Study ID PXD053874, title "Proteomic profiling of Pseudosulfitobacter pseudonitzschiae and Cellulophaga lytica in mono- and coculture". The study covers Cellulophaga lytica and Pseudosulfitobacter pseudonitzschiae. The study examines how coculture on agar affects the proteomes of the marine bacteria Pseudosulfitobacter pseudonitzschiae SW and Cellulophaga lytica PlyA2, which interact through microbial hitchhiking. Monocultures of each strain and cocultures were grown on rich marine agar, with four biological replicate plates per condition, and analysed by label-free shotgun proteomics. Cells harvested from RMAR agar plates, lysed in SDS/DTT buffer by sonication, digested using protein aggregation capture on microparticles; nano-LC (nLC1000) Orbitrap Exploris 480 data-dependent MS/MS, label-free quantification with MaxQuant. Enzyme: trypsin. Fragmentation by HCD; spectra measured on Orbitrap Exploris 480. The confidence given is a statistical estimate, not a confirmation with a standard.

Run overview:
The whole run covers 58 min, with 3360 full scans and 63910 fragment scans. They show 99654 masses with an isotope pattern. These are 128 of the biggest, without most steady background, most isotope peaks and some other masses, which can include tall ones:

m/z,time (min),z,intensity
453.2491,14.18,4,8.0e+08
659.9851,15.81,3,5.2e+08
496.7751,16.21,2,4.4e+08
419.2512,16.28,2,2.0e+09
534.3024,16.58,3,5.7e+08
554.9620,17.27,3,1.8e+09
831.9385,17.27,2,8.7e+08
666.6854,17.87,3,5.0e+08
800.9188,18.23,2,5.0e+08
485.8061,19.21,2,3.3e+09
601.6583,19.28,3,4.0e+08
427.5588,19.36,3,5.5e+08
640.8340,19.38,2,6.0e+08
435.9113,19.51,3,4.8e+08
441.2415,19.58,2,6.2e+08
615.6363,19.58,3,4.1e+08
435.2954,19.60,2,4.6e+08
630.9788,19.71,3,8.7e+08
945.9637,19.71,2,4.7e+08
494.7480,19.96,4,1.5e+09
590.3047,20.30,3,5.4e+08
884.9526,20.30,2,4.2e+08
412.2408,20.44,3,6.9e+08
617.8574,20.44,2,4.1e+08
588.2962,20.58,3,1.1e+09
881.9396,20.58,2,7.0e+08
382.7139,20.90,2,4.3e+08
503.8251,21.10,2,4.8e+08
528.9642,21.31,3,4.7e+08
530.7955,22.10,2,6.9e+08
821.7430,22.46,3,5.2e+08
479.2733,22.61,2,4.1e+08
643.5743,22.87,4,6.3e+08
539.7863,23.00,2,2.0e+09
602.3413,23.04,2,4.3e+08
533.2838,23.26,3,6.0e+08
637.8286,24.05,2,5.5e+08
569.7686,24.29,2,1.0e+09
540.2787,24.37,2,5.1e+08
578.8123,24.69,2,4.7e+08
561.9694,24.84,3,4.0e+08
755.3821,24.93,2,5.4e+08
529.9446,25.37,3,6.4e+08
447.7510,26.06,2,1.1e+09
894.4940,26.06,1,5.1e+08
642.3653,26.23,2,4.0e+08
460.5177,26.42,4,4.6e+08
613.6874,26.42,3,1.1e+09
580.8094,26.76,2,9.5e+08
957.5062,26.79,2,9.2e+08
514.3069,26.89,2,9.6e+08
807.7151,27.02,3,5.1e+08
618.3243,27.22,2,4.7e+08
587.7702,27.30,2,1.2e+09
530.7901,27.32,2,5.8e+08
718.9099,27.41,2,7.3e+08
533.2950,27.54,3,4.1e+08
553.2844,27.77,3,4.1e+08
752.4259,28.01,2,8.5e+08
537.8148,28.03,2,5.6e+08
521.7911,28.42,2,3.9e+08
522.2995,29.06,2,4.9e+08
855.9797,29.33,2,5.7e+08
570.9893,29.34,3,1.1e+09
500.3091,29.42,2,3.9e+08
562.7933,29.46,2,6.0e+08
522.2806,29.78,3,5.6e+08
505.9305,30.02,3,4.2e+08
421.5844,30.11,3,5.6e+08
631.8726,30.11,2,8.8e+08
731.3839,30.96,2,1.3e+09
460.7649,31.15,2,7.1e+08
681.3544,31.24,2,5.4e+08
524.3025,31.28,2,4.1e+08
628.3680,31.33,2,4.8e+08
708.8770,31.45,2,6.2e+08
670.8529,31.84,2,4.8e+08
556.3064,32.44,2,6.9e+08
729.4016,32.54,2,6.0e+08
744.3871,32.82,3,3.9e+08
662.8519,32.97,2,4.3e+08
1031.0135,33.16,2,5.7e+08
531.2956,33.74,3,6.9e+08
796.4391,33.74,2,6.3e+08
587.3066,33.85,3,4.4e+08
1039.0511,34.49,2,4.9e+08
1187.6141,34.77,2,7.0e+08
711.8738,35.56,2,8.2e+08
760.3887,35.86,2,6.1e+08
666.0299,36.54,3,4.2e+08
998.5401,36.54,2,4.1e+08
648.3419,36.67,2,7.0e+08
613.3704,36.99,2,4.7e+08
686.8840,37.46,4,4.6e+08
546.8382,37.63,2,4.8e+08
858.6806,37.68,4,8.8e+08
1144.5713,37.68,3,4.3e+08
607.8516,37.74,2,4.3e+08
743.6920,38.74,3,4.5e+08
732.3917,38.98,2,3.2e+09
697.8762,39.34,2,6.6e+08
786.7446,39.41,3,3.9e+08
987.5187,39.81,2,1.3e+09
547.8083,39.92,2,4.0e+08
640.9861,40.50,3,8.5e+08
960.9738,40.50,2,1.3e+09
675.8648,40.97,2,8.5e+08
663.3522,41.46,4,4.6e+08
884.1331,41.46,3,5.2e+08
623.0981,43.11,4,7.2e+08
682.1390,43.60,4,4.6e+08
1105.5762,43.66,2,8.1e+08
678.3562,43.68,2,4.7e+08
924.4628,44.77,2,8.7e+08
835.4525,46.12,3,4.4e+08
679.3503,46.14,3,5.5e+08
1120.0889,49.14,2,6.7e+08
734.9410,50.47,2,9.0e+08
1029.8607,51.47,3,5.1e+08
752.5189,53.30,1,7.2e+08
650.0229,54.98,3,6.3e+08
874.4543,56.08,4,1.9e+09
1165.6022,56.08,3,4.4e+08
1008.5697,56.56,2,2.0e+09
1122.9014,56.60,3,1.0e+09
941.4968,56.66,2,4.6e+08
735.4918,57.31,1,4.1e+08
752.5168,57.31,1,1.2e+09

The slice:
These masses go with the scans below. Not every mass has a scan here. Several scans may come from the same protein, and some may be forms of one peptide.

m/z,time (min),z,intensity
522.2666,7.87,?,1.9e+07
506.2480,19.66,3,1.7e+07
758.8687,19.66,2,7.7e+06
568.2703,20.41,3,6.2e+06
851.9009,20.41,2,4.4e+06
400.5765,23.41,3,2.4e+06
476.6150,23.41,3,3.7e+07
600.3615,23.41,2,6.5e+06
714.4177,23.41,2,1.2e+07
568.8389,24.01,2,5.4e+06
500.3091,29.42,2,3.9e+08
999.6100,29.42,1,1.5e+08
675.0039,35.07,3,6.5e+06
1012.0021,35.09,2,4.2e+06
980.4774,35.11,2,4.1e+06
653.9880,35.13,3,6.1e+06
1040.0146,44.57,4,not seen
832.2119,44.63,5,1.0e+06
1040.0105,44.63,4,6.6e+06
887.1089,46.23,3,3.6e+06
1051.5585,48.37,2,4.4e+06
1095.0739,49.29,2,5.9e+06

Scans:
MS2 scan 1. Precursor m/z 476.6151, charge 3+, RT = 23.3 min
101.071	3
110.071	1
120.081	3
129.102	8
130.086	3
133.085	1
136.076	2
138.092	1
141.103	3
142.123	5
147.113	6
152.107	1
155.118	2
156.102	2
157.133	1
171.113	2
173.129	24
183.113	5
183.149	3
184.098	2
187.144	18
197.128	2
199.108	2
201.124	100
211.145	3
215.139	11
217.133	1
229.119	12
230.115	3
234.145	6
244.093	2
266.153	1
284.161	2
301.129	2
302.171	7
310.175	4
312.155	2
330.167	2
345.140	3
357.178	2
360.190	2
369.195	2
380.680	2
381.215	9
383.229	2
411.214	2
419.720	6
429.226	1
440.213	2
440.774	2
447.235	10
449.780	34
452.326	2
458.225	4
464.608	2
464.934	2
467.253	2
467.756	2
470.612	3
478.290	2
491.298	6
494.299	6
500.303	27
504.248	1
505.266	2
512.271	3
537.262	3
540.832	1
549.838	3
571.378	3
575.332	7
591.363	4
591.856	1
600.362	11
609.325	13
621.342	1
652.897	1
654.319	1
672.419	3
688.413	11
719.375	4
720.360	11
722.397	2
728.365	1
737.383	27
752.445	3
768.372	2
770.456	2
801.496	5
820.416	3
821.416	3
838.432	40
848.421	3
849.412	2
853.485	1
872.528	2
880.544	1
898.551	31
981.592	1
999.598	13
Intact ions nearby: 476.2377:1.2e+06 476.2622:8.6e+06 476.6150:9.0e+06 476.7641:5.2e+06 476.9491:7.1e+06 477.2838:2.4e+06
Peaks accounted for:
147.113	y1+ +K
310.175	y2+ +Y
447.235	y3+ +H
575.332	y4+ +K
688.413	y5+ +I
801.496	y6+ +I
898.551	y7+ +P
449.780	y7++
999.598	y8+ +T
500.303	y8++
549.838	y9++ +V
600.362	y10++ +T
229.119	b2+ +DL
330.167	b3+ +T
981.592	b9+
491.298	b9++
129.102	y1-H2O+
130.086	y1-NH3+
429.226	y3-H2O+
540.832	y9-H2O++
312.155	b3-H2O+
512.271	b5-H2O+
609.325	b6-H2O+
201.124	a2+
302.171	a3+
470.612	p-H2O+++
171.113	internal TP-CO
183.149	internal PI-CO
199.108	internal TP
211.145	internal PI
301.129	internal HY
452.326	internal PIIK
752.445	internal PIIKHY
110.071	imm(H)
136.076	imm(Y)
Peptide call: DLTVTPIIKHYK [99%]
From: UspA domain-containing protein (Celly_2212, F0RFQ8)
Probably mixed in: ITQDIFSK/2 at m/z 476.26, with b2+ 215.139, y2+ 234.145, y3+ 381.215, b4+ 458.225, y4+ 494.299, y6+ 737.383, y7+ 838.432

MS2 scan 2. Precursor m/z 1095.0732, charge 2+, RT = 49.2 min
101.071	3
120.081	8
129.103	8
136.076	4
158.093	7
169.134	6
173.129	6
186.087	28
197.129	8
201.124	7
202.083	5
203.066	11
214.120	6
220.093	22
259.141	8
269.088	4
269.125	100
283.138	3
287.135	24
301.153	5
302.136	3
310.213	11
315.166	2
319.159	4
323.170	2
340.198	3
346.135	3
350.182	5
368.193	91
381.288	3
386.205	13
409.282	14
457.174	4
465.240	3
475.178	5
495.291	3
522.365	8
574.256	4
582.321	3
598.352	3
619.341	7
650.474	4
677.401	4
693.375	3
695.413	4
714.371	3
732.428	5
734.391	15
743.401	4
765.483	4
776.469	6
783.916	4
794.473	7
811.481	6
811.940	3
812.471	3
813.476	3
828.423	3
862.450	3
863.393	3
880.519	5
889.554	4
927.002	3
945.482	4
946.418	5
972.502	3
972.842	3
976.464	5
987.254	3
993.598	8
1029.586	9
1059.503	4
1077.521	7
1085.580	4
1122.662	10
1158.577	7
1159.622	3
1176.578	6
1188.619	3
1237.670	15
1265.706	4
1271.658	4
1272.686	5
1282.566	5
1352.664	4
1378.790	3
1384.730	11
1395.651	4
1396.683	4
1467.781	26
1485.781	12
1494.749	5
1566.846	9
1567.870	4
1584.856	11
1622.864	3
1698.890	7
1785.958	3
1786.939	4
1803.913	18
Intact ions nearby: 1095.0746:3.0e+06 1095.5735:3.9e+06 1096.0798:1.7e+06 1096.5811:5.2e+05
Peaks accounted for:
220.093	y2+ +NS
319.159	y3+ +V
1282.566	y11+
1395.651	y12+ +I
1494.749	y13+ +V
1803.913	y16+ +PVL
186.087	b2+ +NA
287.135	b3+ +T
386.205	b4+ +V
582.321	b6+ +PV
695.413	b7+ +L
794.473	b8+ +V
1265.706	b12+
1378.790	b13+ +I
1622.864	b15+ +ED
811.940	b15++
202.083	y2-H2O+
203.066	y2-NH3+
301.153	y3-H2O+
302.136	y3-NH3+
1785.958	y16-H2O+
1786.939	y16-NH3+
269.125	b3-H2O+
368.193	b4-H2O+
465.240	b5-H2O+
677.401	b7-H2O+
776.469	b8-H2O+
889.554	b9-H2O+
927.002	b17-H2O++
158.093	a2+
259.141	a3+
169.134	internal VP-CO
173.129	internal TV-CO
197.129	internal VP
201.124	internal TV
214.120	internal VN
310.213	internal PVL
315.166	internal TVN
409.282	internal VPVL
522.365	internal PVLVI
120.081	imm(F)
Peptide call: NATVPVLVIKDDIEDFTVNS [99%]
From: UspA domain-containing protein (Celly_2212, F0RFQ8)

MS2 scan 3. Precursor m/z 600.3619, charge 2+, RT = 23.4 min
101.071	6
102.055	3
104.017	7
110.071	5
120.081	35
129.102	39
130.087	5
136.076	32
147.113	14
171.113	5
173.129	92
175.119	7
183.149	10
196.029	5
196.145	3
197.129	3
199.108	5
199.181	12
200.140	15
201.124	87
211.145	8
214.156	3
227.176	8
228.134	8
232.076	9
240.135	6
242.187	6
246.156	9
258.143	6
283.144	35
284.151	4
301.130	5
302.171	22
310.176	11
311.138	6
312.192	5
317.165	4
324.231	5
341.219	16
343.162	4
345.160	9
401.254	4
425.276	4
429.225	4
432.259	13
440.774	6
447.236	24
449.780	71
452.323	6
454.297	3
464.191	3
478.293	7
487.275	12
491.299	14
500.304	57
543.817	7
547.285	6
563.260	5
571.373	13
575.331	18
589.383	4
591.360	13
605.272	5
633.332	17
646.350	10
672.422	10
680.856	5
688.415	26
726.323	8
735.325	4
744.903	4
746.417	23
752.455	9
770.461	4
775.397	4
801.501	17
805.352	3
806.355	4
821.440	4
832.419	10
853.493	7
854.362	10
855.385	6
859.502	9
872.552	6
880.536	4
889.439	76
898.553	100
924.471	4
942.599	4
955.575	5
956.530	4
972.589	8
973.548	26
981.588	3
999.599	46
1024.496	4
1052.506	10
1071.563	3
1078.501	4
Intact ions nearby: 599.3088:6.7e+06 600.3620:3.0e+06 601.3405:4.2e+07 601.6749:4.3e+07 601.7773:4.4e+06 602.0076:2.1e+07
Compared with scan 1, this peptide measures about 228.11 Da lighter. The two peak together, so the shorter may have broken off the longer in the ion source. Recurring here: scan 1's y3+, y4+, y5+, y6+, y7+, y7++, y8+ and y8++.
Peaks accounted for:
147.113	y1+ +K
310.176	y2+ +Y
447.236	y3+ +H
575.331	y4+ +K
688.415	y5+ +I
801.501	y6+ +I
401.254	y6++
898.553	y7+ +P
449.780	y7++
999.599	y8+ +T
500.304	y8++
201.124	b2+ +TV
302.171	b3+ +T
129.102	y1-H2O+
130.087	y1-NH3+
429.225	y3-H2O+
981.588	y8-H2O+
491.299	y8-H2O++
173.129	a2+
591.360	p-H2O++
171.113	internal TP-CO
183.149	internal PI-CO
199.108	internal TP
199.181	internal II-CO
211.145	internal PI
227.176	internal II
242.187	internal IK
301.130	internal HY
312.192	internal TPI
324.231	internal PII
425.276	internal TPII
452.323	internal PIIK
589.383	internal PIIKH
110.071	imm(H)
136.076	imm(Y)
Peptide call: TVTPIIKHYK [99%]
From: UspA domain-containing protein (Celly_2212, F0RFQ8)

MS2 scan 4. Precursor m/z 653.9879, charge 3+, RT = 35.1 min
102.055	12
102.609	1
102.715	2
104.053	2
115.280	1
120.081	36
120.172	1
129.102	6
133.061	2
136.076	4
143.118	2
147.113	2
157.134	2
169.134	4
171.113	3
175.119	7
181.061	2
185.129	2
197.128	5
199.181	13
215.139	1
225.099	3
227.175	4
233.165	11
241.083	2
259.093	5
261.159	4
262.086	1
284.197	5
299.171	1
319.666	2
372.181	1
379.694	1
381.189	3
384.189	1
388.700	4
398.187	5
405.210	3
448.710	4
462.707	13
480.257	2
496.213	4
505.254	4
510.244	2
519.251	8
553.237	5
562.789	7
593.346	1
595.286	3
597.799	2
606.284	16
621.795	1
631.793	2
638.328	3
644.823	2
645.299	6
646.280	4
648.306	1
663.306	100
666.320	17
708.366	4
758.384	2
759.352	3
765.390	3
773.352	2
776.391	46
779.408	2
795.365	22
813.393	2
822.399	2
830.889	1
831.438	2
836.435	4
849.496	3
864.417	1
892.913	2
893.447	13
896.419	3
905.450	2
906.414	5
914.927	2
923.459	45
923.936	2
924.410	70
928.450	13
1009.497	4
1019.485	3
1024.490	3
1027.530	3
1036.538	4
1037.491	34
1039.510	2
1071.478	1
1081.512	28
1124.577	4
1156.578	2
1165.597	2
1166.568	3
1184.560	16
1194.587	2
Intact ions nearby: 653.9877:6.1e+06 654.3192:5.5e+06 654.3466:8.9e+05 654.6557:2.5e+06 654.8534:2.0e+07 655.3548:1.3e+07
Peaks accounted for:
175.119	y1+ +R
405.210	y3+ +TE
519.251	y4+ +N
606.284	y5+ +S
663.306	y6+ +G
776.391	y7+ +I
388.700	y7++
923.459	y8+ +F
1036.538	y9+ +I
1165.597	y10+ +E
225.099	b2+ +SH
381.189	b4+ +GV
496.213	b5+ +D
553.237	b6+ +G
666.320	b7+ +L
795.365	b8+ +E
398.187	b8++
924.410	b9+ +E
462.707	b9++
1037.491	b10+ +I
1184.560	b11+ +F
645.299	y6-H2O+
646.280	y6-NH3+
758.384	y7-H2O+
379.694	y7-H2O++
905.450	y8-H2O+
928.450	y17-NH3++
1019.485	b10-H2O+
510.244	b10-H2O++
638.328	a7+
1009.497	a10+
648.306	p-NH3+++
143.118	internal GL-CO
171.113	internal GL
233.165	internal IF-CO
241.083	internal EE-H2O
259.093	internal EE
261.159	internal IF
102.055	imm(E)
120.081	imm(F)
Peptide call: SHGVDGLEEIFIGSNTER [99%]
From: UspA domain-containing protein (Celly_2212, F0RFQ8)

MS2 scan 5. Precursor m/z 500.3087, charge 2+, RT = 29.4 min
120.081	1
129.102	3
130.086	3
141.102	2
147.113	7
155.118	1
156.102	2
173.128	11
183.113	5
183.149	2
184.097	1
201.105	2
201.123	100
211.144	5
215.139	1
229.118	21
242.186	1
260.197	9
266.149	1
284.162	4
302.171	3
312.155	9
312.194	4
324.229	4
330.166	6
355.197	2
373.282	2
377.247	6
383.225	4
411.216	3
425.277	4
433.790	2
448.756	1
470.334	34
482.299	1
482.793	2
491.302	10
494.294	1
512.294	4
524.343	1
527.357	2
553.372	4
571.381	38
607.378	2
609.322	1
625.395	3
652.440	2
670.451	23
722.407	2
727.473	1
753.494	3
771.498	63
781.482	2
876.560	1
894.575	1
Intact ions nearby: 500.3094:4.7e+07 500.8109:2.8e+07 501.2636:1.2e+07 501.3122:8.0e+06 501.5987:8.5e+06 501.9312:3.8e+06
Against scan 1, this peptide measures about 428.22 Da lighter. Shared peaks include scan 1's b2+, b3+ and y1+. Moved by the same mass: that scan's y5+ to 260.197 (y2+ here), y6+ to 373.282 (y3+ here), y7+ to 470.334 (y4+ here), y8+ to 571.381 (y5+ here).
Peaks accounted for:
147.113	y1+ +K
260.197	y2+ +I
373.282	y3+ +I
470.334	y4+ +P
571.381	y5+ +T
670.451	y6+ +V
771.498	y7+ +T
229.118	b2+ +DL
330.166	b3+ +T
129.102	y1-H2O+
130.086	y1-NH3+
242.186	y2-H2O+
553.372	y5-H2O+
652.440	y6-H2O+
753.494	y7-H2O+
377.247	y7-H2O++
433.790	y8-H2O++
312.155	b3-H2O+
609.322	b6-H2O+
722.407	b7-H2O+
201.123	a2+
302.171	a3+
491.302	p-H2O++
183.149	internal PI-CO
211.144	internal PI
215.139	internal LT
312.194	internal TPI
324.229	internal PII
425.277	internal TPII
Peptide call: DLTVTPIIK [99%]
From: UspA domain-containing protein (Celly_2212, F0RFQ8)

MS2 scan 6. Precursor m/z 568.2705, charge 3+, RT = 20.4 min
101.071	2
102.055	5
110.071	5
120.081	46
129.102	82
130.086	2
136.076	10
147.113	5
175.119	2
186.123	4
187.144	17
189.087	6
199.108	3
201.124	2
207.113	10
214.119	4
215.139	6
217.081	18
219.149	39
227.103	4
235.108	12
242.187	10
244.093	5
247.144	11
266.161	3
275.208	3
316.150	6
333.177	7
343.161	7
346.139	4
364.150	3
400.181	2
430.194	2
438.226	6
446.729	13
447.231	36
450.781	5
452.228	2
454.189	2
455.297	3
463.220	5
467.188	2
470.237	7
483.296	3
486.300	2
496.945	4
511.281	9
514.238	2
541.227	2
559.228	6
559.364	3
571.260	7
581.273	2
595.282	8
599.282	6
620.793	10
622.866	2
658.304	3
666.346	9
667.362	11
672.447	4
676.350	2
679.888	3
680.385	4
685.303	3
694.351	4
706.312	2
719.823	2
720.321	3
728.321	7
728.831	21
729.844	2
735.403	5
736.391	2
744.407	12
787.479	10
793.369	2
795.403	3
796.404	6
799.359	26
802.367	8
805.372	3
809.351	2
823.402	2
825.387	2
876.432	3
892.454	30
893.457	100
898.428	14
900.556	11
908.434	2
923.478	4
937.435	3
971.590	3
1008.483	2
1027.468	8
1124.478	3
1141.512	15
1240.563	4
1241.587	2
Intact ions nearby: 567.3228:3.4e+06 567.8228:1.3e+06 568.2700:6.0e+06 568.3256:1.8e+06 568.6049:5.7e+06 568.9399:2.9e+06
Peaks accounted for:
333.177	y3+ +KAD
470.237	y4+ +H
599.282	y5+ +E
728.321	y6+ +E
799.359	y7+ +A
400.181	y7++
898.428	y8+ +V
1027.468	y9+ +E
514.238	y9++
1141.512	y10+ +N
571.260	y10++
620.793	y11++ +V
728.831	y13++ +SE
802.367	y14++ +F
247.144	b2+ +VF
463.220	b4+ +SE
805.372	b7+ +VNE
316.150	y3-NH3+
452.228	y4-H2O+
581.273	y5-H2O+
1124.478	y10-NH3+
719.823	y13-H2O++
720.321	y13-NH3++
219.149	a2+
343.161	internal EVN
346.139	internal FSE-H2O
364.150	internal FSE
430.194	internal SEVN
467.188	internal AEEH
102.055	imm(E)
110.071	imm(H)
120.081	imm(F)
Peptide call: VFSEVNEVAEEHKAD [99%]
From: UspA domain-containing protein (Celly_2212, F0RFQ8)

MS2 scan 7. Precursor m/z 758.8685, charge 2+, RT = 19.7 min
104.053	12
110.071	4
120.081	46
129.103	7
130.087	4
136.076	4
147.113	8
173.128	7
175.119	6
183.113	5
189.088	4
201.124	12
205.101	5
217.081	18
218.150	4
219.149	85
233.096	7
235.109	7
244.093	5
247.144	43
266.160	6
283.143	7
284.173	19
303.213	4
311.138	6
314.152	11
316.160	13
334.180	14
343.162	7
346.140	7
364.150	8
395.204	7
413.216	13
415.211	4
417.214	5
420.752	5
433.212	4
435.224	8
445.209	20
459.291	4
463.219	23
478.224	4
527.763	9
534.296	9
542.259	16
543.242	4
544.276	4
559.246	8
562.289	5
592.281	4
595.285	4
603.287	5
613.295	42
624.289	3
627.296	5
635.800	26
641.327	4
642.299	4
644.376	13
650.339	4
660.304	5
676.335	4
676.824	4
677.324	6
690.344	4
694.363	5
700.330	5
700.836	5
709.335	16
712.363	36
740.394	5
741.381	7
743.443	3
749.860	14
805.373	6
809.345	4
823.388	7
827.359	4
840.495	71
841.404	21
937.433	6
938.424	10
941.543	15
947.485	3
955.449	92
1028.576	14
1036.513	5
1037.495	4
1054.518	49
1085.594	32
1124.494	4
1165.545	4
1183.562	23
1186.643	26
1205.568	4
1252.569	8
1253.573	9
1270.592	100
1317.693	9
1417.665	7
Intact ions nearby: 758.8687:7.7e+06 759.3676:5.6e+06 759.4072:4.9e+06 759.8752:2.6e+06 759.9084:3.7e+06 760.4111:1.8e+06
Compared with scan 6, this peptide measures about 186.07 Da lighter. The peaks in common include scan 6's b2+, b4+ and b7+. Shifted by that mass: scan 6's y3+ to 147.113 (y1+ here), y4+ to 284.173 (y2+ here), y5+ to 413.216 (y3+ here), y6+ to 542.259 (y4+ here), y7+ to 613.295 (y5+ here).
Peaks accounted for:
147.113	y1+ +K
284.173	y2+ +H
413.216	y3+ +E
542.259	y4+ +E
613.295	y5+ +A
712.363	y6+ +V
841.404	y7+ +E
955.449	y8+ +N
478.224	y8++
1054.518	y9+ +V
527.763	y9++
1183.562	y10+ +E
592.281	y10++
1270.592	y11+ +S
635.800	y11++
1417.665	y12+ +F
709.335	y12++
247.144	b2+ +VF
334.180	b3+ +S
463.219	b4+ +E
562.289	b5+ +V
676.335	b6+ +N
805.373	b7+ +E
129.103	y1-H2O+
130.087	y1-NH3+
266.160	y2-H2O+
395.204	y3-H2O+
595.285	y5-H2O+
823.388	y7-H2O+
937.433	y8-H2O+
938.424	y8-NH3+
1036.513	y9-H2O+
1037.495	y9-NH3+
1165.545	y10-H2O+
1253.573	y11-NH3+
700.330	y12-H2O++
445.209	b4-H2O+
544.276	b5-H2O+
219.149	a2+
435.224	a4+
534.296	a5+
749.860	p-H2O++
189.088	internal SE-CO
217.081	internal SE
235.109	internal FS
244.093	internal NE
343.162	internal EVN
346.140	internal FSE-H2O
364.150	internal FSE
110.071	imm(H)
120.081	imm(F)
700.836	y12-H2O++ isotope
Peptide call: VFSEVNEVAEEHK [99%]
From: UspA domain-containing protein (Celly_2212, F0RFQ8)

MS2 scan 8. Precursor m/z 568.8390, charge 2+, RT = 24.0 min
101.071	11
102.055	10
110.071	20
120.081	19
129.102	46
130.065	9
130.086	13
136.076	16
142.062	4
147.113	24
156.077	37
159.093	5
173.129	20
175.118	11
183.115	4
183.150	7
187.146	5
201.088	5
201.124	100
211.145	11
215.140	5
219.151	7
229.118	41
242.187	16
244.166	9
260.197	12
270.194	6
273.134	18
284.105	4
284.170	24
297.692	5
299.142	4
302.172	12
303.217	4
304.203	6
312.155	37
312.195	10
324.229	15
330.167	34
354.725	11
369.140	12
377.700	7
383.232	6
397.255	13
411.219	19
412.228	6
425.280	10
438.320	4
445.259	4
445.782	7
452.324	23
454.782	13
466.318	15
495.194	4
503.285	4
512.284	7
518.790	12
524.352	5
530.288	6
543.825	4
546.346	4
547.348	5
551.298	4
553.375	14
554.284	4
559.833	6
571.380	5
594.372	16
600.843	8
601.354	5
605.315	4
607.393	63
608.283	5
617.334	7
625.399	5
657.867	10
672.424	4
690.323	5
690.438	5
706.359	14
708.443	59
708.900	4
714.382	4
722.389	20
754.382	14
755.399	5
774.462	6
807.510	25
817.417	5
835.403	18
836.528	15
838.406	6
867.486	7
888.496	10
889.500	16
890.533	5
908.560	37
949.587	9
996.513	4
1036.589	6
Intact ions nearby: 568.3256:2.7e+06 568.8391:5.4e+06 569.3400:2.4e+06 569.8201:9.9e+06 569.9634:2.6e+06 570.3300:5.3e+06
Compared with scan 5, the neutral mass is about 137.06 Da heavier. The peaks in common include that scan's b2+ and b3+. Moved by the same mass: that scan's y1+ to 284.170 (y2+ here), y2+ to 397.255 (y3+ here), y4+ to 607.393 (y5+ here), y5+ to 708.443 (y6+ here), y6+ to 807.510 (y7+ here).
Peaks accounted for:
156.077	y1+ +H
284.170	y2+ +K
397.255	y3+ +I
607.393	y5+ +PI
304.203	y5++
708.443	y6+ +T
354.725	y6++
807.510	y7+ +V
908.560	y8+ +T
454.782	y8++
229.118	b2+ +DL
330.167	b3+ +T
530.288	b5+ +VT
690.438	y6-H2O+
445.782	y8-H2O++
312.155	b3-H2O+
411.219	b4-H2O+
201.124	a2+
302.172	a3+
559.833	p-H2O++
183.150	internal PI-CO
187.146	internal LT-CO
211.145	internal PI
215.140	internal LT
242.187	internal IK
324.229	internal PII
452.324	internal PIIK
110.071	imm(H)
Peptide call: DLTVTPIIKH [99%]
From: UspA domain-containing protein (Celly_2212, F0RFQ8)

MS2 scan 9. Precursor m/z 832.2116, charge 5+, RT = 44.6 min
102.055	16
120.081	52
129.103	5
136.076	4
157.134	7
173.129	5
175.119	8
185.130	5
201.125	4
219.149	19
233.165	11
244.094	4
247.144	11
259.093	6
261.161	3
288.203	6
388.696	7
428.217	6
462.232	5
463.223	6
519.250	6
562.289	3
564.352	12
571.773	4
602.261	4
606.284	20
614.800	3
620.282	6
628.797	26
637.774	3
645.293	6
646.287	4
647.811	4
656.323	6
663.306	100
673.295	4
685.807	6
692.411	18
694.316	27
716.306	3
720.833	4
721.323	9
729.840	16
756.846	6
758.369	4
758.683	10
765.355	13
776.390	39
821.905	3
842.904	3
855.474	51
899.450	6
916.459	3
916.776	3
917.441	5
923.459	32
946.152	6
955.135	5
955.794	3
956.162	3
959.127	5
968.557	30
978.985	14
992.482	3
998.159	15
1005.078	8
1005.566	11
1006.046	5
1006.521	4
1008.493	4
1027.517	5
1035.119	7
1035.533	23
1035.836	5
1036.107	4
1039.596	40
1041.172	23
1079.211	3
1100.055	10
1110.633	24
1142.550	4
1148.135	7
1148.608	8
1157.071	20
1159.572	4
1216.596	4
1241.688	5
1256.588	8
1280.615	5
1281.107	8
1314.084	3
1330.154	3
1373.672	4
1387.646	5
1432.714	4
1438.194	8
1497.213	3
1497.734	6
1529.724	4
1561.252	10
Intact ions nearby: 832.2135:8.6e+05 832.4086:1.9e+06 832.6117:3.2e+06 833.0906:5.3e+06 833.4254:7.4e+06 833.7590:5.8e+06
Against scan 4, this peptide measures about 2197.08 Da heavier. Shared peaks include that scan's y1+, y4+, y5+, y6+, y7+, y7++ and y8+. Moved by the same mass, divided by the ion's charge: scan 4's b9++ to 1561.252 (b29++ here).
Peaks accounted for:
175.119	y1+ +R
519.250	y4+ +NTE
606.284	y5+ +S
663.306	y6+ +G
776.390	y7+ +I
388.696	y7++
923.459	y8+ +F
462.232	y8++
647.811	y11++ +EEI
1330.154	y25++
247.144	b2+ +VF
463.223	b4+ +SE
562.289	b5+ +V
685.807	b12++
842.904	b15++ +KAD
899.450	b16++ +L
917.441	b26+++
955.135	b27+++ +L
998.159	b28+++ +E
1561.252	b29++ +E
1041.172	b29+++
645.293	y6-H2O+
646.287	y6-NH3+
758.369	y7-H2O+
1280.615	b24-H2O++
1281.107	b24-NH3++
219.149	a2+
102.055	imm(E)
120.081	imm(F)
Peptide call: VFSEVNEVAEEHKADLIVMGSHGVDGLEEIFIGSNTER [90%]
From: UspA domain-containing protein (Celly_2212, F0RFQ8)

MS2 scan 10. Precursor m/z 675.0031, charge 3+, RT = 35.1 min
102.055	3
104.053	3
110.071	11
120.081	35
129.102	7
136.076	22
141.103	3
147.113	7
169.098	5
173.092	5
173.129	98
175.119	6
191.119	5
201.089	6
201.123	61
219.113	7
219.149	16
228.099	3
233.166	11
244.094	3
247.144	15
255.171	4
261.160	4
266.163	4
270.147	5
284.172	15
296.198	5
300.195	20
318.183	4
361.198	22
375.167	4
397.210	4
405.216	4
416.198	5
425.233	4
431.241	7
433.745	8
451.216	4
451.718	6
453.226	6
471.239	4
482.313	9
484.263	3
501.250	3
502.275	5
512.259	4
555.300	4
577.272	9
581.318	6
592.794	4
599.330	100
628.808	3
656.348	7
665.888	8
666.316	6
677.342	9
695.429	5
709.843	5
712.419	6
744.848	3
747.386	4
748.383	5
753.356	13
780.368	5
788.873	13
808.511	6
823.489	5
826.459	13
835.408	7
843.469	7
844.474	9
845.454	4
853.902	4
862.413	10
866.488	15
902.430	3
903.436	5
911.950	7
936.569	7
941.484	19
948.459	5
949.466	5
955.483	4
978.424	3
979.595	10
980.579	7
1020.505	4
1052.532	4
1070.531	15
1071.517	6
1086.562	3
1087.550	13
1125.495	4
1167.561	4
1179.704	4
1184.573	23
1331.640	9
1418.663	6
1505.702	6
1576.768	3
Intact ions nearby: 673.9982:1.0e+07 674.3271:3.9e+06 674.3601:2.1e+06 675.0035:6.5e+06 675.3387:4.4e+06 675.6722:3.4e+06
Peaks accounted for:
147.113	y1+ +K
284.172	y2+ +H
431.241	y3+ +F
502.275	y4+ +A
599.330	y5+ +P
712.419	y6+ +I
826.459	y7+ +N
941.484	y8+ +D
471.239	y8++
1070.531	y9+ +E
1184.573	y10+ +N
592.794	y10++
1331.640	y11+ +F
666.316	y11++
1418.663	y12+ +S
709.843	y12++
1505.702	y13+ +S
753.356	y13++
1576.768	y14+ +A
788.873	y14++
862.413	y15++ +F
911.950	y16++ +V
201.123	b2+ +SI
300.195	b3+ +V
129.102	y1-H2O+
266.163	y2-H2O+
405.216	y7-NH3++
1052.532	y9-H2O+
1167.561	y10-NH3+
744.848	y13-NH3++
780.368	y14-NH3++
853.902	y15-NH3++
903.436	y16-NH3++
173.129	a2+
141.103	internal PA-CO
169.098	internal PA
191.119	internal FA-CO
219.113	internal FA
219.149	internal VF-CO
244.094	internal NE
247.144	internal VF
318.183	internal VFA
453.226	internal PAFH
102.055	imm(E)
110.071	imm(H)
120.081	imm(F)
Peptide call: SIVFASSFNEDNIPAFHK [99%]
From: UspA domain-containing protein (Celly_2212, F0RFQ8)

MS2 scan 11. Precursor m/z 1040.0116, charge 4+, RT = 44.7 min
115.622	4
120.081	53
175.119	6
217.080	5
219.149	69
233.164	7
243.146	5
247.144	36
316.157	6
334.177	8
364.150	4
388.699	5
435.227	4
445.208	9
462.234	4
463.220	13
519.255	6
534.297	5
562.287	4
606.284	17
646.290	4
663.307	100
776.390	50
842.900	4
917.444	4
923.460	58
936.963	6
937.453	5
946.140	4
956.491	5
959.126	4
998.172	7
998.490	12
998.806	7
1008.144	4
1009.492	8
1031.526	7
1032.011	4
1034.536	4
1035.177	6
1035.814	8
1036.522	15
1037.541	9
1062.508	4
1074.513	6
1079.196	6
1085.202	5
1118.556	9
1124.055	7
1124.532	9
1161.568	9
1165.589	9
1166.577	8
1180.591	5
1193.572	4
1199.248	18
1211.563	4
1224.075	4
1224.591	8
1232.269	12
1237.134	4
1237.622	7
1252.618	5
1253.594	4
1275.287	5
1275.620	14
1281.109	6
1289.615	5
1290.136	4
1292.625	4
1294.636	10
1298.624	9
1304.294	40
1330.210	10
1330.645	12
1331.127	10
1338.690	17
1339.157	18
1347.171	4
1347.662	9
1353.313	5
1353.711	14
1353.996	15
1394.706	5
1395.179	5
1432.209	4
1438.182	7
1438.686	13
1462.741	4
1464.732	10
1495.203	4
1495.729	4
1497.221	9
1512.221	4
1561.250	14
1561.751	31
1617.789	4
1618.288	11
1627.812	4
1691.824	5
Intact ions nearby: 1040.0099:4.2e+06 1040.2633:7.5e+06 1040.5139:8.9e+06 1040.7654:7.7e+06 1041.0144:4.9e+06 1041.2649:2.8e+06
The same neutral mass as scan 9, in a different charge state and at about the same time. Shared peaks include that scan's y1+, y4+, y5+, y6+, y7+, y7++, y8+ and y8++.
Peaks accounted for:
175.119	y1+ +R
519.255	y4+ +NTE
606.284	y5+ +S
663.307	y6+ +G
776.390	y7+ +I
388.699	y7++
923.460	y8+ +F
462.234	y8++
1165.589	y10+ +EI
1294.636	y11+ +E
1464.732	y13+ +GL
936.963	y17++
1074.513	y20++ +MGS
1124.055	y21++ +V
1180.591	y22++ +I
1237.134	y23++ +L
1462.741	y27++
1085.202	y30+++ +AEE
1199.248	y33+++ +NEV
1232.269	y34+++ +V
1275.287	y35+++ +E
1304.294	y36+++ +S
1353.313	y37+++ +F
247.144	b2+ +VF
334.177	b3+ +S
463.220	b4+ +E
562.287	b5+ +V
842.900	b15++
1347.171	b25++
917.444	b26+++ +G
1432.209	b27++ +L
1561.250	b29++ +EE
1617.789	b30++ +I
646.290	y6-NH3+
1561.751	y14-H2O+
1618.288	y30-H2O++
445.208	b4-H2O+
1062.508	b19-NH3++
1281.109	b24-NH3++
219.149	a2+
435.227	a4+
534.297	a5+
364.150	internal FSE
120.081	imm(F)
1275.620	y35+++ isotope
1347.662	b25++ isotope
Peptide call: VFSEVNEVAEEHKADLIVMGSHGVDGLEEIFIGSNTER [99%]
From: UspA domain-containing protein (Celly_2212, F0RFQ8)

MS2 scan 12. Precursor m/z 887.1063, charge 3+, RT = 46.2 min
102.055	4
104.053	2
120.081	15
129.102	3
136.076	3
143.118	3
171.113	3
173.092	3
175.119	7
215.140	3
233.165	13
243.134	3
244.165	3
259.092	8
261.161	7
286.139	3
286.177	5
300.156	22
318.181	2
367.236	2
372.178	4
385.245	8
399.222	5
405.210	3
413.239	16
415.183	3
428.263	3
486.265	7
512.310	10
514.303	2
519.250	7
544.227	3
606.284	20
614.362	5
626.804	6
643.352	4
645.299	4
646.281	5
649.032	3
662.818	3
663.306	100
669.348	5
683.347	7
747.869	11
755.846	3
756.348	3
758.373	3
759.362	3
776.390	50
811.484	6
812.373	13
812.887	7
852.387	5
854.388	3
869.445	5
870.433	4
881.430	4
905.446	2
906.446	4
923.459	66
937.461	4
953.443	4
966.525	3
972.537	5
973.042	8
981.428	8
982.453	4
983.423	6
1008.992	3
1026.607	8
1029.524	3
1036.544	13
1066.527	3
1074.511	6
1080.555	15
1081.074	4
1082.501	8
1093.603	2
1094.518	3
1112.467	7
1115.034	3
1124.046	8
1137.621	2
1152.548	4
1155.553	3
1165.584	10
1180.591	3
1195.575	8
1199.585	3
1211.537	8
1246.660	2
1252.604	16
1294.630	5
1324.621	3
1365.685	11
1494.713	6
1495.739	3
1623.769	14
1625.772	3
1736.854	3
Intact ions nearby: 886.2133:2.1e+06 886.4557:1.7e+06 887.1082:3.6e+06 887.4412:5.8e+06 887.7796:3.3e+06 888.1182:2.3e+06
Relative to scan 4, this peptide measures about 699.36 Da heavier. Recurring here: that scan's y3+, y4+, y5+, y6+, y7+, y8+, y9+ and y10+. Shifted by that mass: scan 4's b4+ to 1080.555 (b11+ here), b5+ to 1195.575 (b12+ here), b6+ to 1252.604 (b13+ here), b7+ to 1365.685 (b14+ here), b8+ to 1494.713 (b15+ here).
Peaks accounted for:
175.119	y1+ +R
405.210	y3+ +TE
519.250	y4+ +N
606.284	y5+ +S
663.306	y6+ +G
776.390	y7+ +I
923.459	y8+ +F
1036.544	y9+ +I
1165.584	y10+ +E
1294.630	y11+ +E
1008.992	y19++
1074.511	y20++ +M
1124.046	y21++ +V
1180.591	y22++ +I
300.156	b3+ +ADL
413.239	b4+ +I
512.310	b5+ +V
643.352	b6+ +M
1080.555	b11+
1195.575	b12+ +D
1252.604	b13+ +G
626.804	b13++
1365.685	b14+ +L
683.347	b14++
1494.713	b15+ +E
747.869	b15++
1623.769	b16+ +E
1736.854	b17+ +I
645.299	y6-H2O+
646.281	y6-NH3+
758.373	y7-H2O+
759.362	y7-NH3+
905.446	y8-H2O+
1115.034	y21-H2O++
906.446	b9-H2O+
385.245	a4+
881.430	p-NH3+++
143.118	internal GL-CO
171.113	internal GL
215.140	internal LE-CO
233.165	internal IF-CO
243.134	internal LE
259.092	internal EE
261.161	internal IF
286.139	internal DGL
318.181	internal FIG
372.178	internal LEE
415.183	internal DGLE
102.055	imm(E)
104.053	imm(M)
120.081	imm(F)
Peptide call: ADLIVMGSHGVDGLEEIFIGSNTER [99%]
From: UspA domain-containing protein (Celly_2212, F0RFQ8)

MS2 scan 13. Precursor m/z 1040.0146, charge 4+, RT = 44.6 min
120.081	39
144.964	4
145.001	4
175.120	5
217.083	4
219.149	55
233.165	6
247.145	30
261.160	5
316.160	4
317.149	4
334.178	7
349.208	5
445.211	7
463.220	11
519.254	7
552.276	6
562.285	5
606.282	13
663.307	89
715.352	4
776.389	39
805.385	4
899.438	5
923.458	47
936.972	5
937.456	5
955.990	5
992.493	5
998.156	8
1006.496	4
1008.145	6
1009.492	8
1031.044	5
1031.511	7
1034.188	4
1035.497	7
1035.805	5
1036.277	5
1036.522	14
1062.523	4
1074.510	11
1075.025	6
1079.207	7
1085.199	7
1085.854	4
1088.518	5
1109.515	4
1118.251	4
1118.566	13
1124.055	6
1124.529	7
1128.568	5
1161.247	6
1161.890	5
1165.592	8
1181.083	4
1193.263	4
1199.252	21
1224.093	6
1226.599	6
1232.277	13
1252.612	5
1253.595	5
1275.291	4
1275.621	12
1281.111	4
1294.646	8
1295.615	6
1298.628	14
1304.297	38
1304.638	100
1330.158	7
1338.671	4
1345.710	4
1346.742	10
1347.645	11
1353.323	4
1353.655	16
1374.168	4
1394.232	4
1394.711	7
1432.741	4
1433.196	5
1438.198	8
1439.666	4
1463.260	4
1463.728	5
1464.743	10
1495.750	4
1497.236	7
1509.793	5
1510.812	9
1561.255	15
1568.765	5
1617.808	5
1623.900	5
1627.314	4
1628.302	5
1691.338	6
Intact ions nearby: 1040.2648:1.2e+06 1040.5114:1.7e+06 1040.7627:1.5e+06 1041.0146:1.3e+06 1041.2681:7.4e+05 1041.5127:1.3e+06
The same neutral mass as scan 9, in a different charge state and at about the same time. Shared peaks include that scan's b29++, y1+, y4+, y5+, y6+, y7+, y8+ and y25++.
Peaks accounted for:
175.120	y1+ +R
519.254	y4+ +NTE
606.282	y5+ +S
663.307	y6+ +G
776.389	y7+ +I
923.458	y8+ +F
1165.592	y10+ +EI
1294.646	y11+ +E
1464.743	y13+ +GL
936.972	y17++
1074.510	y20++ +MGS
1124.055	y21++ +V
1330.158	y25++
1627.314	y30++
1085.199	y30+++
1161.247	y32+++ +EV
1199.252	y33+++ +N
1232.277	y34+++ +V
1275.291	y35+++ +E
1304.297	y36+++ +S
1353.323	y37+++ +F
247.145	b2+ +VF
334.178	b3+ +S
463.220	b4+ +E
562.285	b5+ +V
805.385	b7+ +NE
899.438	b16++
955.990	b17++ +I
998.156	b28+++
1561.255	b29++ +E
1617.808	b30++ +I
1691.338	b31++ +F
316.160	b3-H2O+
445.211	b4-H2O+
1062.523	b19-NH3++
1281.111	b24-NH3++
219.149	a2+
1035.497	p-H2O++++
217.083	internal SE
233.165	internal IF-CO
261.160	internal IF
120.081	imm(F)
1275.621	y35+++ isotope
1304.638	y36+++ isotope
1353.655	y37+++ isotope
Peptide call: VFSEVNEVAEEHKADLIVMGSHGVDGLEEIFIGSNTER [99%]
From: UspA domain-containing protein (Celly_2212, F0RFQ8)

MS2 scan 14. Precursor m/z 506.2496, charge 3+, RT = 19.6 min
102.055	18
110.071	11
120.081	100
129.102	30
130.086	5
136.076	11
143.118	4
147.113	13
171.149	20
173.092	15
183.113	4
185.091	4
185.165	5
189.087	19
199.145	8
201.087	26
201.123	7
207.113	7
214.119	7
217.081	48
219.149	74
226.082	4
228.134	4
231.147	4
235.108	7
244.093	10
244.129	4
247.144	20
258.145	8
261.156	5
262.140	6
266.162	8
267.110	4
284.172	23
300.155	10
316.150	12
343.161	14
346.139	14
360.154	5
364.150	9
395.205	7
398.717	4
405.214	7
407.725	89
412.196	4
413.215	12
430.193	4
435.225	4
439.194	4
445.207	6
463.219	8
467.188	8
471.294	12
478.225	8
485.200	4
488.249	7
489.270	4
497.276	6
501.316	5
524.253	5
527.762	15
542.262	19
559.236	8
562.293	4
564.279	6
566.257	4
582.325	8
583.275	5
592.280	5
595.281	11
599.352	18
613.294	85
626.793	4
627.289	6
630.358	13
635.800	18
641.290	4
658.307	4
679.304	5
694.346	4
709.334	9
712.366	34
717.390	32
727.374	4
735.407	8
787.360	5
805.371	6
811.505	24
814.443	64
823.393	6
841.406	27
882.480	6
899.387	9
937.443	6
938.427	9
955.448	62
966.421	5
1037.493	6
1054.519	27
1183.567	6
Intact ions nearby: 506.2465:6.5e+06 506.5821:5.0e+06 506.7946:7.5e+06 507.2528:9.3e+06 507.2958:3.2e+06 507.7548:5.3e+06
Same neutral mass as scan 7, at another charge and at about the same time. Shared peaks include that scan's y8+, y8++, y9+, y9++, y10+, y10++, y11++ and y12++.
Peaks accounted for:
147.113	y1+ +K
284.172	y2+ +H
413.215	y3+ +E
207.113	y3++
542.262	y4+ +E
613.294	y5+ +A
712.366	y6+ +V
841.406	y7+ +E
955.448	y8+ +N
478.225	y8++
1054.519	y9+ +V
527.762	y9++
1183.567	y10+ +E
592.280	y10++
635.800	y11++ +S
709.334	y12++ +F
247.144	b2+ +VF
463.219	b4+ +SE
562.293	b5+ +V
805.371	b7+ +NE
129.102	y1-H2O+
130.086	y1-NH3+
266.162	y2-H2O+
395.205	y3-H2O+
595.281	y5-H2O+
823.393	y7-H2O+
937.443	y8-H2O+
938.427	y8-NH3+
1037.493	y9-NH3+
583.275	y10-H2O++
626.793	y11-H2O++
627.289	y11-NH3++
445.207	b4-H2O+
787.360	b7-H2O+
219.149	a2+
435.225	a4+
189.087	internal SE-CO
214.119	internal VN
217.081	internal SE
226.082	internal NE-H2O
235.108	internal FS
244.093	internal NE
267.110	internal EH
316.150	internal SEV
343.161	internal EVN
346.139	internal FSE-H2O
364.150	internal FSE
430.193	internal SEVN
467.188	internal AEEH
102.055	imm(E)
110.071	imm(H)
120.081	imm(F)
Peptide call: VFSEVNEVAEEHK [99%]
From: UspA domain-containing protein (Celly_2212, F0RFQ8)
Probably mixed in: AEVIQGGPLK/2 at m/z 506.29, with b2+ 201.087, b3+ 300.155, y5+ 471.294, y6+ 599.352, y8+ 811.505

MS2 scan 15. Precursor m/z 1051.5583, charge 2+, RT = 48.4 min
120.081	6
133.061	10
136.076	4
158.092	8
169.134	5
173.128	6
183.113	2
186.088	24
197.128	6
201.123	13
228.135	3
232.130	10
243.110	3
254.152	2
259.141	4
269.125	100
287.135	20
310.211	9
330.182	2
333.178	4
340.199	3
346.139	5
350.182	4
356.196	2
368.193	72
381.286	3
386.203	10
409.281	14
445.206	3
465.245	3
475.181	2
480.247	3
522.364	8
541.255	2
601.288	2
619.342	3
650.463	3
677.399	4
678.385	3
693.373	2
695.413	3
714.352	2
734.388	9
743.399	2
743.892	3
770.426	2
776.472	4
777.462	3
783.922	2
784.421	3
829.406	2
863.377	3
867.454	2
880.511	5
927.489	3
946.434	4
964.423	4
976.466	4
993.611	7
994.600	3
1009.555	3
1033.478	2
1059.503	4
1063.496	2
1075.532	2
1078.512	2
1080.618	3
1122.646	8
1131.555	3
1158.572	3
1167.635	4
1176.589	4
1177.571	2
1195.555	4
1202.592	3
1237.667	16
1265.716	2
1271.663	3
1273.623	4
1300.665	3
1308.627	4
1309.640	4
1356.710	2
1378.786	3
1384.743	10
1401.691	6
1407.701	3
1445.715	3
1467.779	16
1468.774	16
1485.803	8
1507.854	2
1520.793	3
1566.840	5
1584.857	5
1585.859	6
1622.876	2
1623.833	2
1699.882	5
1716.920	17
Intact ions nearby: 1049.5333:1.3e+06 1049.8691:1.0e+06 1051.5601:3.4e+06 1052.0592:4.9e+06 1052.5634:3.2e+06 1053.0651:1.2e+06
Relative to scan 2, this peptide measures about 87.03 Da lighter. The peaks in common include scan 2's b2+, b3+, b4+, b7+, b12+, b13+ and b15+. Moved by the same mass: scan 2's y2+ to 133.061 (y1+ here), y3+ to 232.130 (y2+ here), y11+ to 1195.555 (y10+ here), y12+ to 1308.627 (y11+ here), y13+ to 1407.701 (y12+ here).
Peaks accounted for:
133.061	y1+ +N
232.130	y2+ +V
333.178	y3+ +T
480.247	y4+ +F
1195.555	y10+
1308.627	y11+ +I
1407.701	y12+ +V
1520.793	y13+ +L
1716.920	y15+ +PV
186.088	b2+ +NA
287.135	b3+ +T
386.203	b4+ +V
695.413	b7+ +PVL
1265.716	b12+
1378.786	b13+ +I
1507.854	b14+ +E
1622.876	b15+ +D
1699.882	y15-NH3+
269.125	b3-H2O+
368.193	b4-H2O+
465.245	b5-H2O+
677.399	b7-H2O+
678.385	b7-NH3+
776.472	b8-H2O+
777.462	b8-NH3+
927.489	b17-NH3++
158.092	a2+
259.141	a3+
169.134	internal VP-CO
173.128	internal TV-CO
183.113	internal TV-H2O
197.128	internal VP
201.123	internal TV
310.211	internal PVL
409.281	internal VPVL
522.364	internal PVLVI
650.463	internal PVLVIK
120.081	imm(F)
1309.640	y11+ isotope
Peptide call: NATVPVLVIKDDIEDFTVN [99%]
From: UspA domain-containing protein (Celly_2212, F0RFQ8)

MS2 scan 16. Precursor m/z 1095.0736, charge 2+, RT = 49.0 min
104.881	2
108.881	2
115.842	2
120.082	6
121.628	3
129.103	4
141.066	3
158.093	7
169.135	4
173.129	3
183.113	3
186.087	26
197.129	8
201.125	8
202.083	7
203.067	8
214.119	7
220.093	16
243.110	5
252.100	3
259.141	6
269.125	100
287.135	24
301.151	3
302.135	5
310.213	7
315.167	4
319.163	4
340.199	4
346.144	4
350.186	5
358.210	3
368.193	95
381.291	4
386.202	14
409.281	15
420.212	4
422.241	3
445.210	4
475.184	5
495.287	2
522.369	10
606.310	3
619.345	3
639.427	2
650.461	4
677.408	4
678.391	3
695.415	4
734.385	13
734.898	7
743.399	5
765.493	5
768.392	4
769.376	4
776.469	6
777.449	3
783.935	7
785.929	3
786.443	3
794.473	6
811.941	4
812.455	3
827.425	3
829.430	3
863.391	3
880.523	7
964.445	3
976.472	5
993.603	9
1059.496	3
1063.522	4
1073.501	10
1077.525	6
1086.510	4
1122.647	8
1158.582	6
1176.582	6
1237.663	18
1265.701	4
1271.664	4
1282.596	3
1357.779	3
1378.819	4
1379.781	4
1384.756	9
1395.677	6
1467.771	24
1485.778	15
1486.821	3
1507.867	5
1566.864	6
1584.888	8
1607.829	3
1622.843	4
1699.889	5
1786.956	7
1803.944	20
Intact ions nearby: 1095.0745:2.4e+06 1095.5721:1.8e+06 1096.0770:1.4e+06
Same precursor as scan 2 and at about the same time. The peaks in common include scan 2's b12+, b13+, b15+, b15++, y2+, y3+, y12+ and y16+.
Peaks accounted for:
220.093	y2+ +NS
319.163	y3+ +V
420.212	y4+ +T
1282.596	y11+
1395.677	y12+ +I
1607.829	y14+ +LV
1803.944	y16+ +PV
186.087	b2+ +NA
287.135	b3+ +T
386.202	b4+ +V
695.415	b7+ +PVL
794.473	b8+ +V
1265.701	b12+
1378.819	b13+ +I
1622.843	b15+ +ED
811.941	b15++
202.083	y2-H2O+
203.067	y2-NH3+
301.151	y3-H2O+
302.135	y3-NH3+
269.125	b3-H2O+
368.193	b4-H2O+
677.408	b7-H2O+
678.391	b7-NH3+
776.469	b8-H2O+
777.449	b8-NH3+
158.093	a2+
259.141	a3+
358.210	a4+
169.135	internal VP-CO
173.129	internal TV-CO
183.113	internal TV-H2O
197.129	internal VP
201.125	internal TV
214.119	internal VN
310.213	internal PVL
315.167	internal TVN
409.281	internal VPVL
522.369	internal PVLVI
650.461	internal PVLVIK
120.082	imm(F)
Peptide call: NATVPVLVIKDDIEDFTVNS [99%]
From: UspA domain-containing protein (Celly_2212, F0RFQ8)

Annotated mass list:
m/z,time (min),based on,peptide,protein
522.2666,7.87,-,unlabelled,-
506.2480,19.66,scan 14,VFSEVNEVAEEHK,UspA domain-containing protein (F0RFQ8)
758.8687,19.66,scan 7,VFSEVNEVAEEHK,UspA domain-containing protein (F0RFQ8)
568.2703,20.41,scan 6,VFSEVNEVAEEHKAD,UspA domain-containing protein (F0RFQ8)
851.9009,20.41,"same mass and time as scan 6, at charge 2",VFSEVNEVAEEHKAD,UspA domain-containing protein (F0RFQ8)
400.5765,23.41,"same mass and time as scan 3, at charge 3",TVTPIIKHYK,UspA domain-containing protein (F0RFQ8)
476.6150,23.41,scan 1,DLTVTPIIKHYK,UspA domain-containing protein (F0RFQ8)
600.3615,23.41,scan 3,TVTPIIKHYK,UspA domain-containing protein (F0RFQ8)
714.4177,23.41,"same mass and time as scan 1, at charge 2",DLTVTPIIKHYK,UspA domain-containing protein (F0RFQ8)
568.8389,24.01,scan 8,DLTVTPIIKH,UspA domain-containing protein (F0RFQ8)
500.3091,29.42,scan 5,DLTVTPIIK,UspA domain-containing protein (F0RFQ8)
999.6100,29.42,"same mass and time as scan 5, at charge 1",DLTVTPIIK,UspA domain-containing protein (F0RFQ8)
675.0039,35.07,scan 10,SIVFASSFNEDNIPAFHK,UspA domain-containing protein (F0RFQ8)
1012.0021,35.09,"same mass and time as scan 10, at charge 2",SIVFASSFNEDNIPAFHK,UspA domain-containing protein (F0RFQ8)
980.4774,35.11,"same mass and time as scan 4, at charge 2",SHGVDGLEEIFIGSNTER,UspA domain-containing protein (F0RFQ8)
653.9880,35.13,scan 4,SHGVDGLEEIFIGSNTER,UspA domain-containing protein (F0RFQ8)
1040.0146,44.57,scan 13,VFSEVNEVAEEHKADLIVMGSHGVDGLEEIFIGSNTER,UspA domain-containing protein (F0RFQ8)
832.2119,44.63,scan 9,VFSEVNEVAEEHKADLIVMGSHGVDGLEEIFIGSNTER,UspA domain-containing protein (F0RFQ8)
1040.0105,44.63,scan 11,VFSEVNEVAEEHKADLIVMGSHGVDGLEEIFIGSNTER,UspA domain-containing protein (F0RFQ8)
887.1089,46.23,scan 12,ADLIVMGSHGVDGLEEIFIGSNTER,UspA domain-containing protein (F0RFQ8)
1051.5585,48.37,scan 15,NATVPVLVIKDDIEDFTVN,UspA domain-containing protein (F0RFQ8)
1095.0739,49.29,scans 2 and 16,NATVPVLVIKDDIEDFTVNS,UspA domain-containing protein (F0RFQ8)

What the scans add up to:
- Scans 1, 2, 3, 4, 5, 6, 7, 8, 9, 10, 11, 12, 13, 14, 15 and 16: 12 peptides of UspA domain-containing protein (Celly_2212, F0RFQ8). These scans cover residues 77-126 and 130-166 of its 272 residues.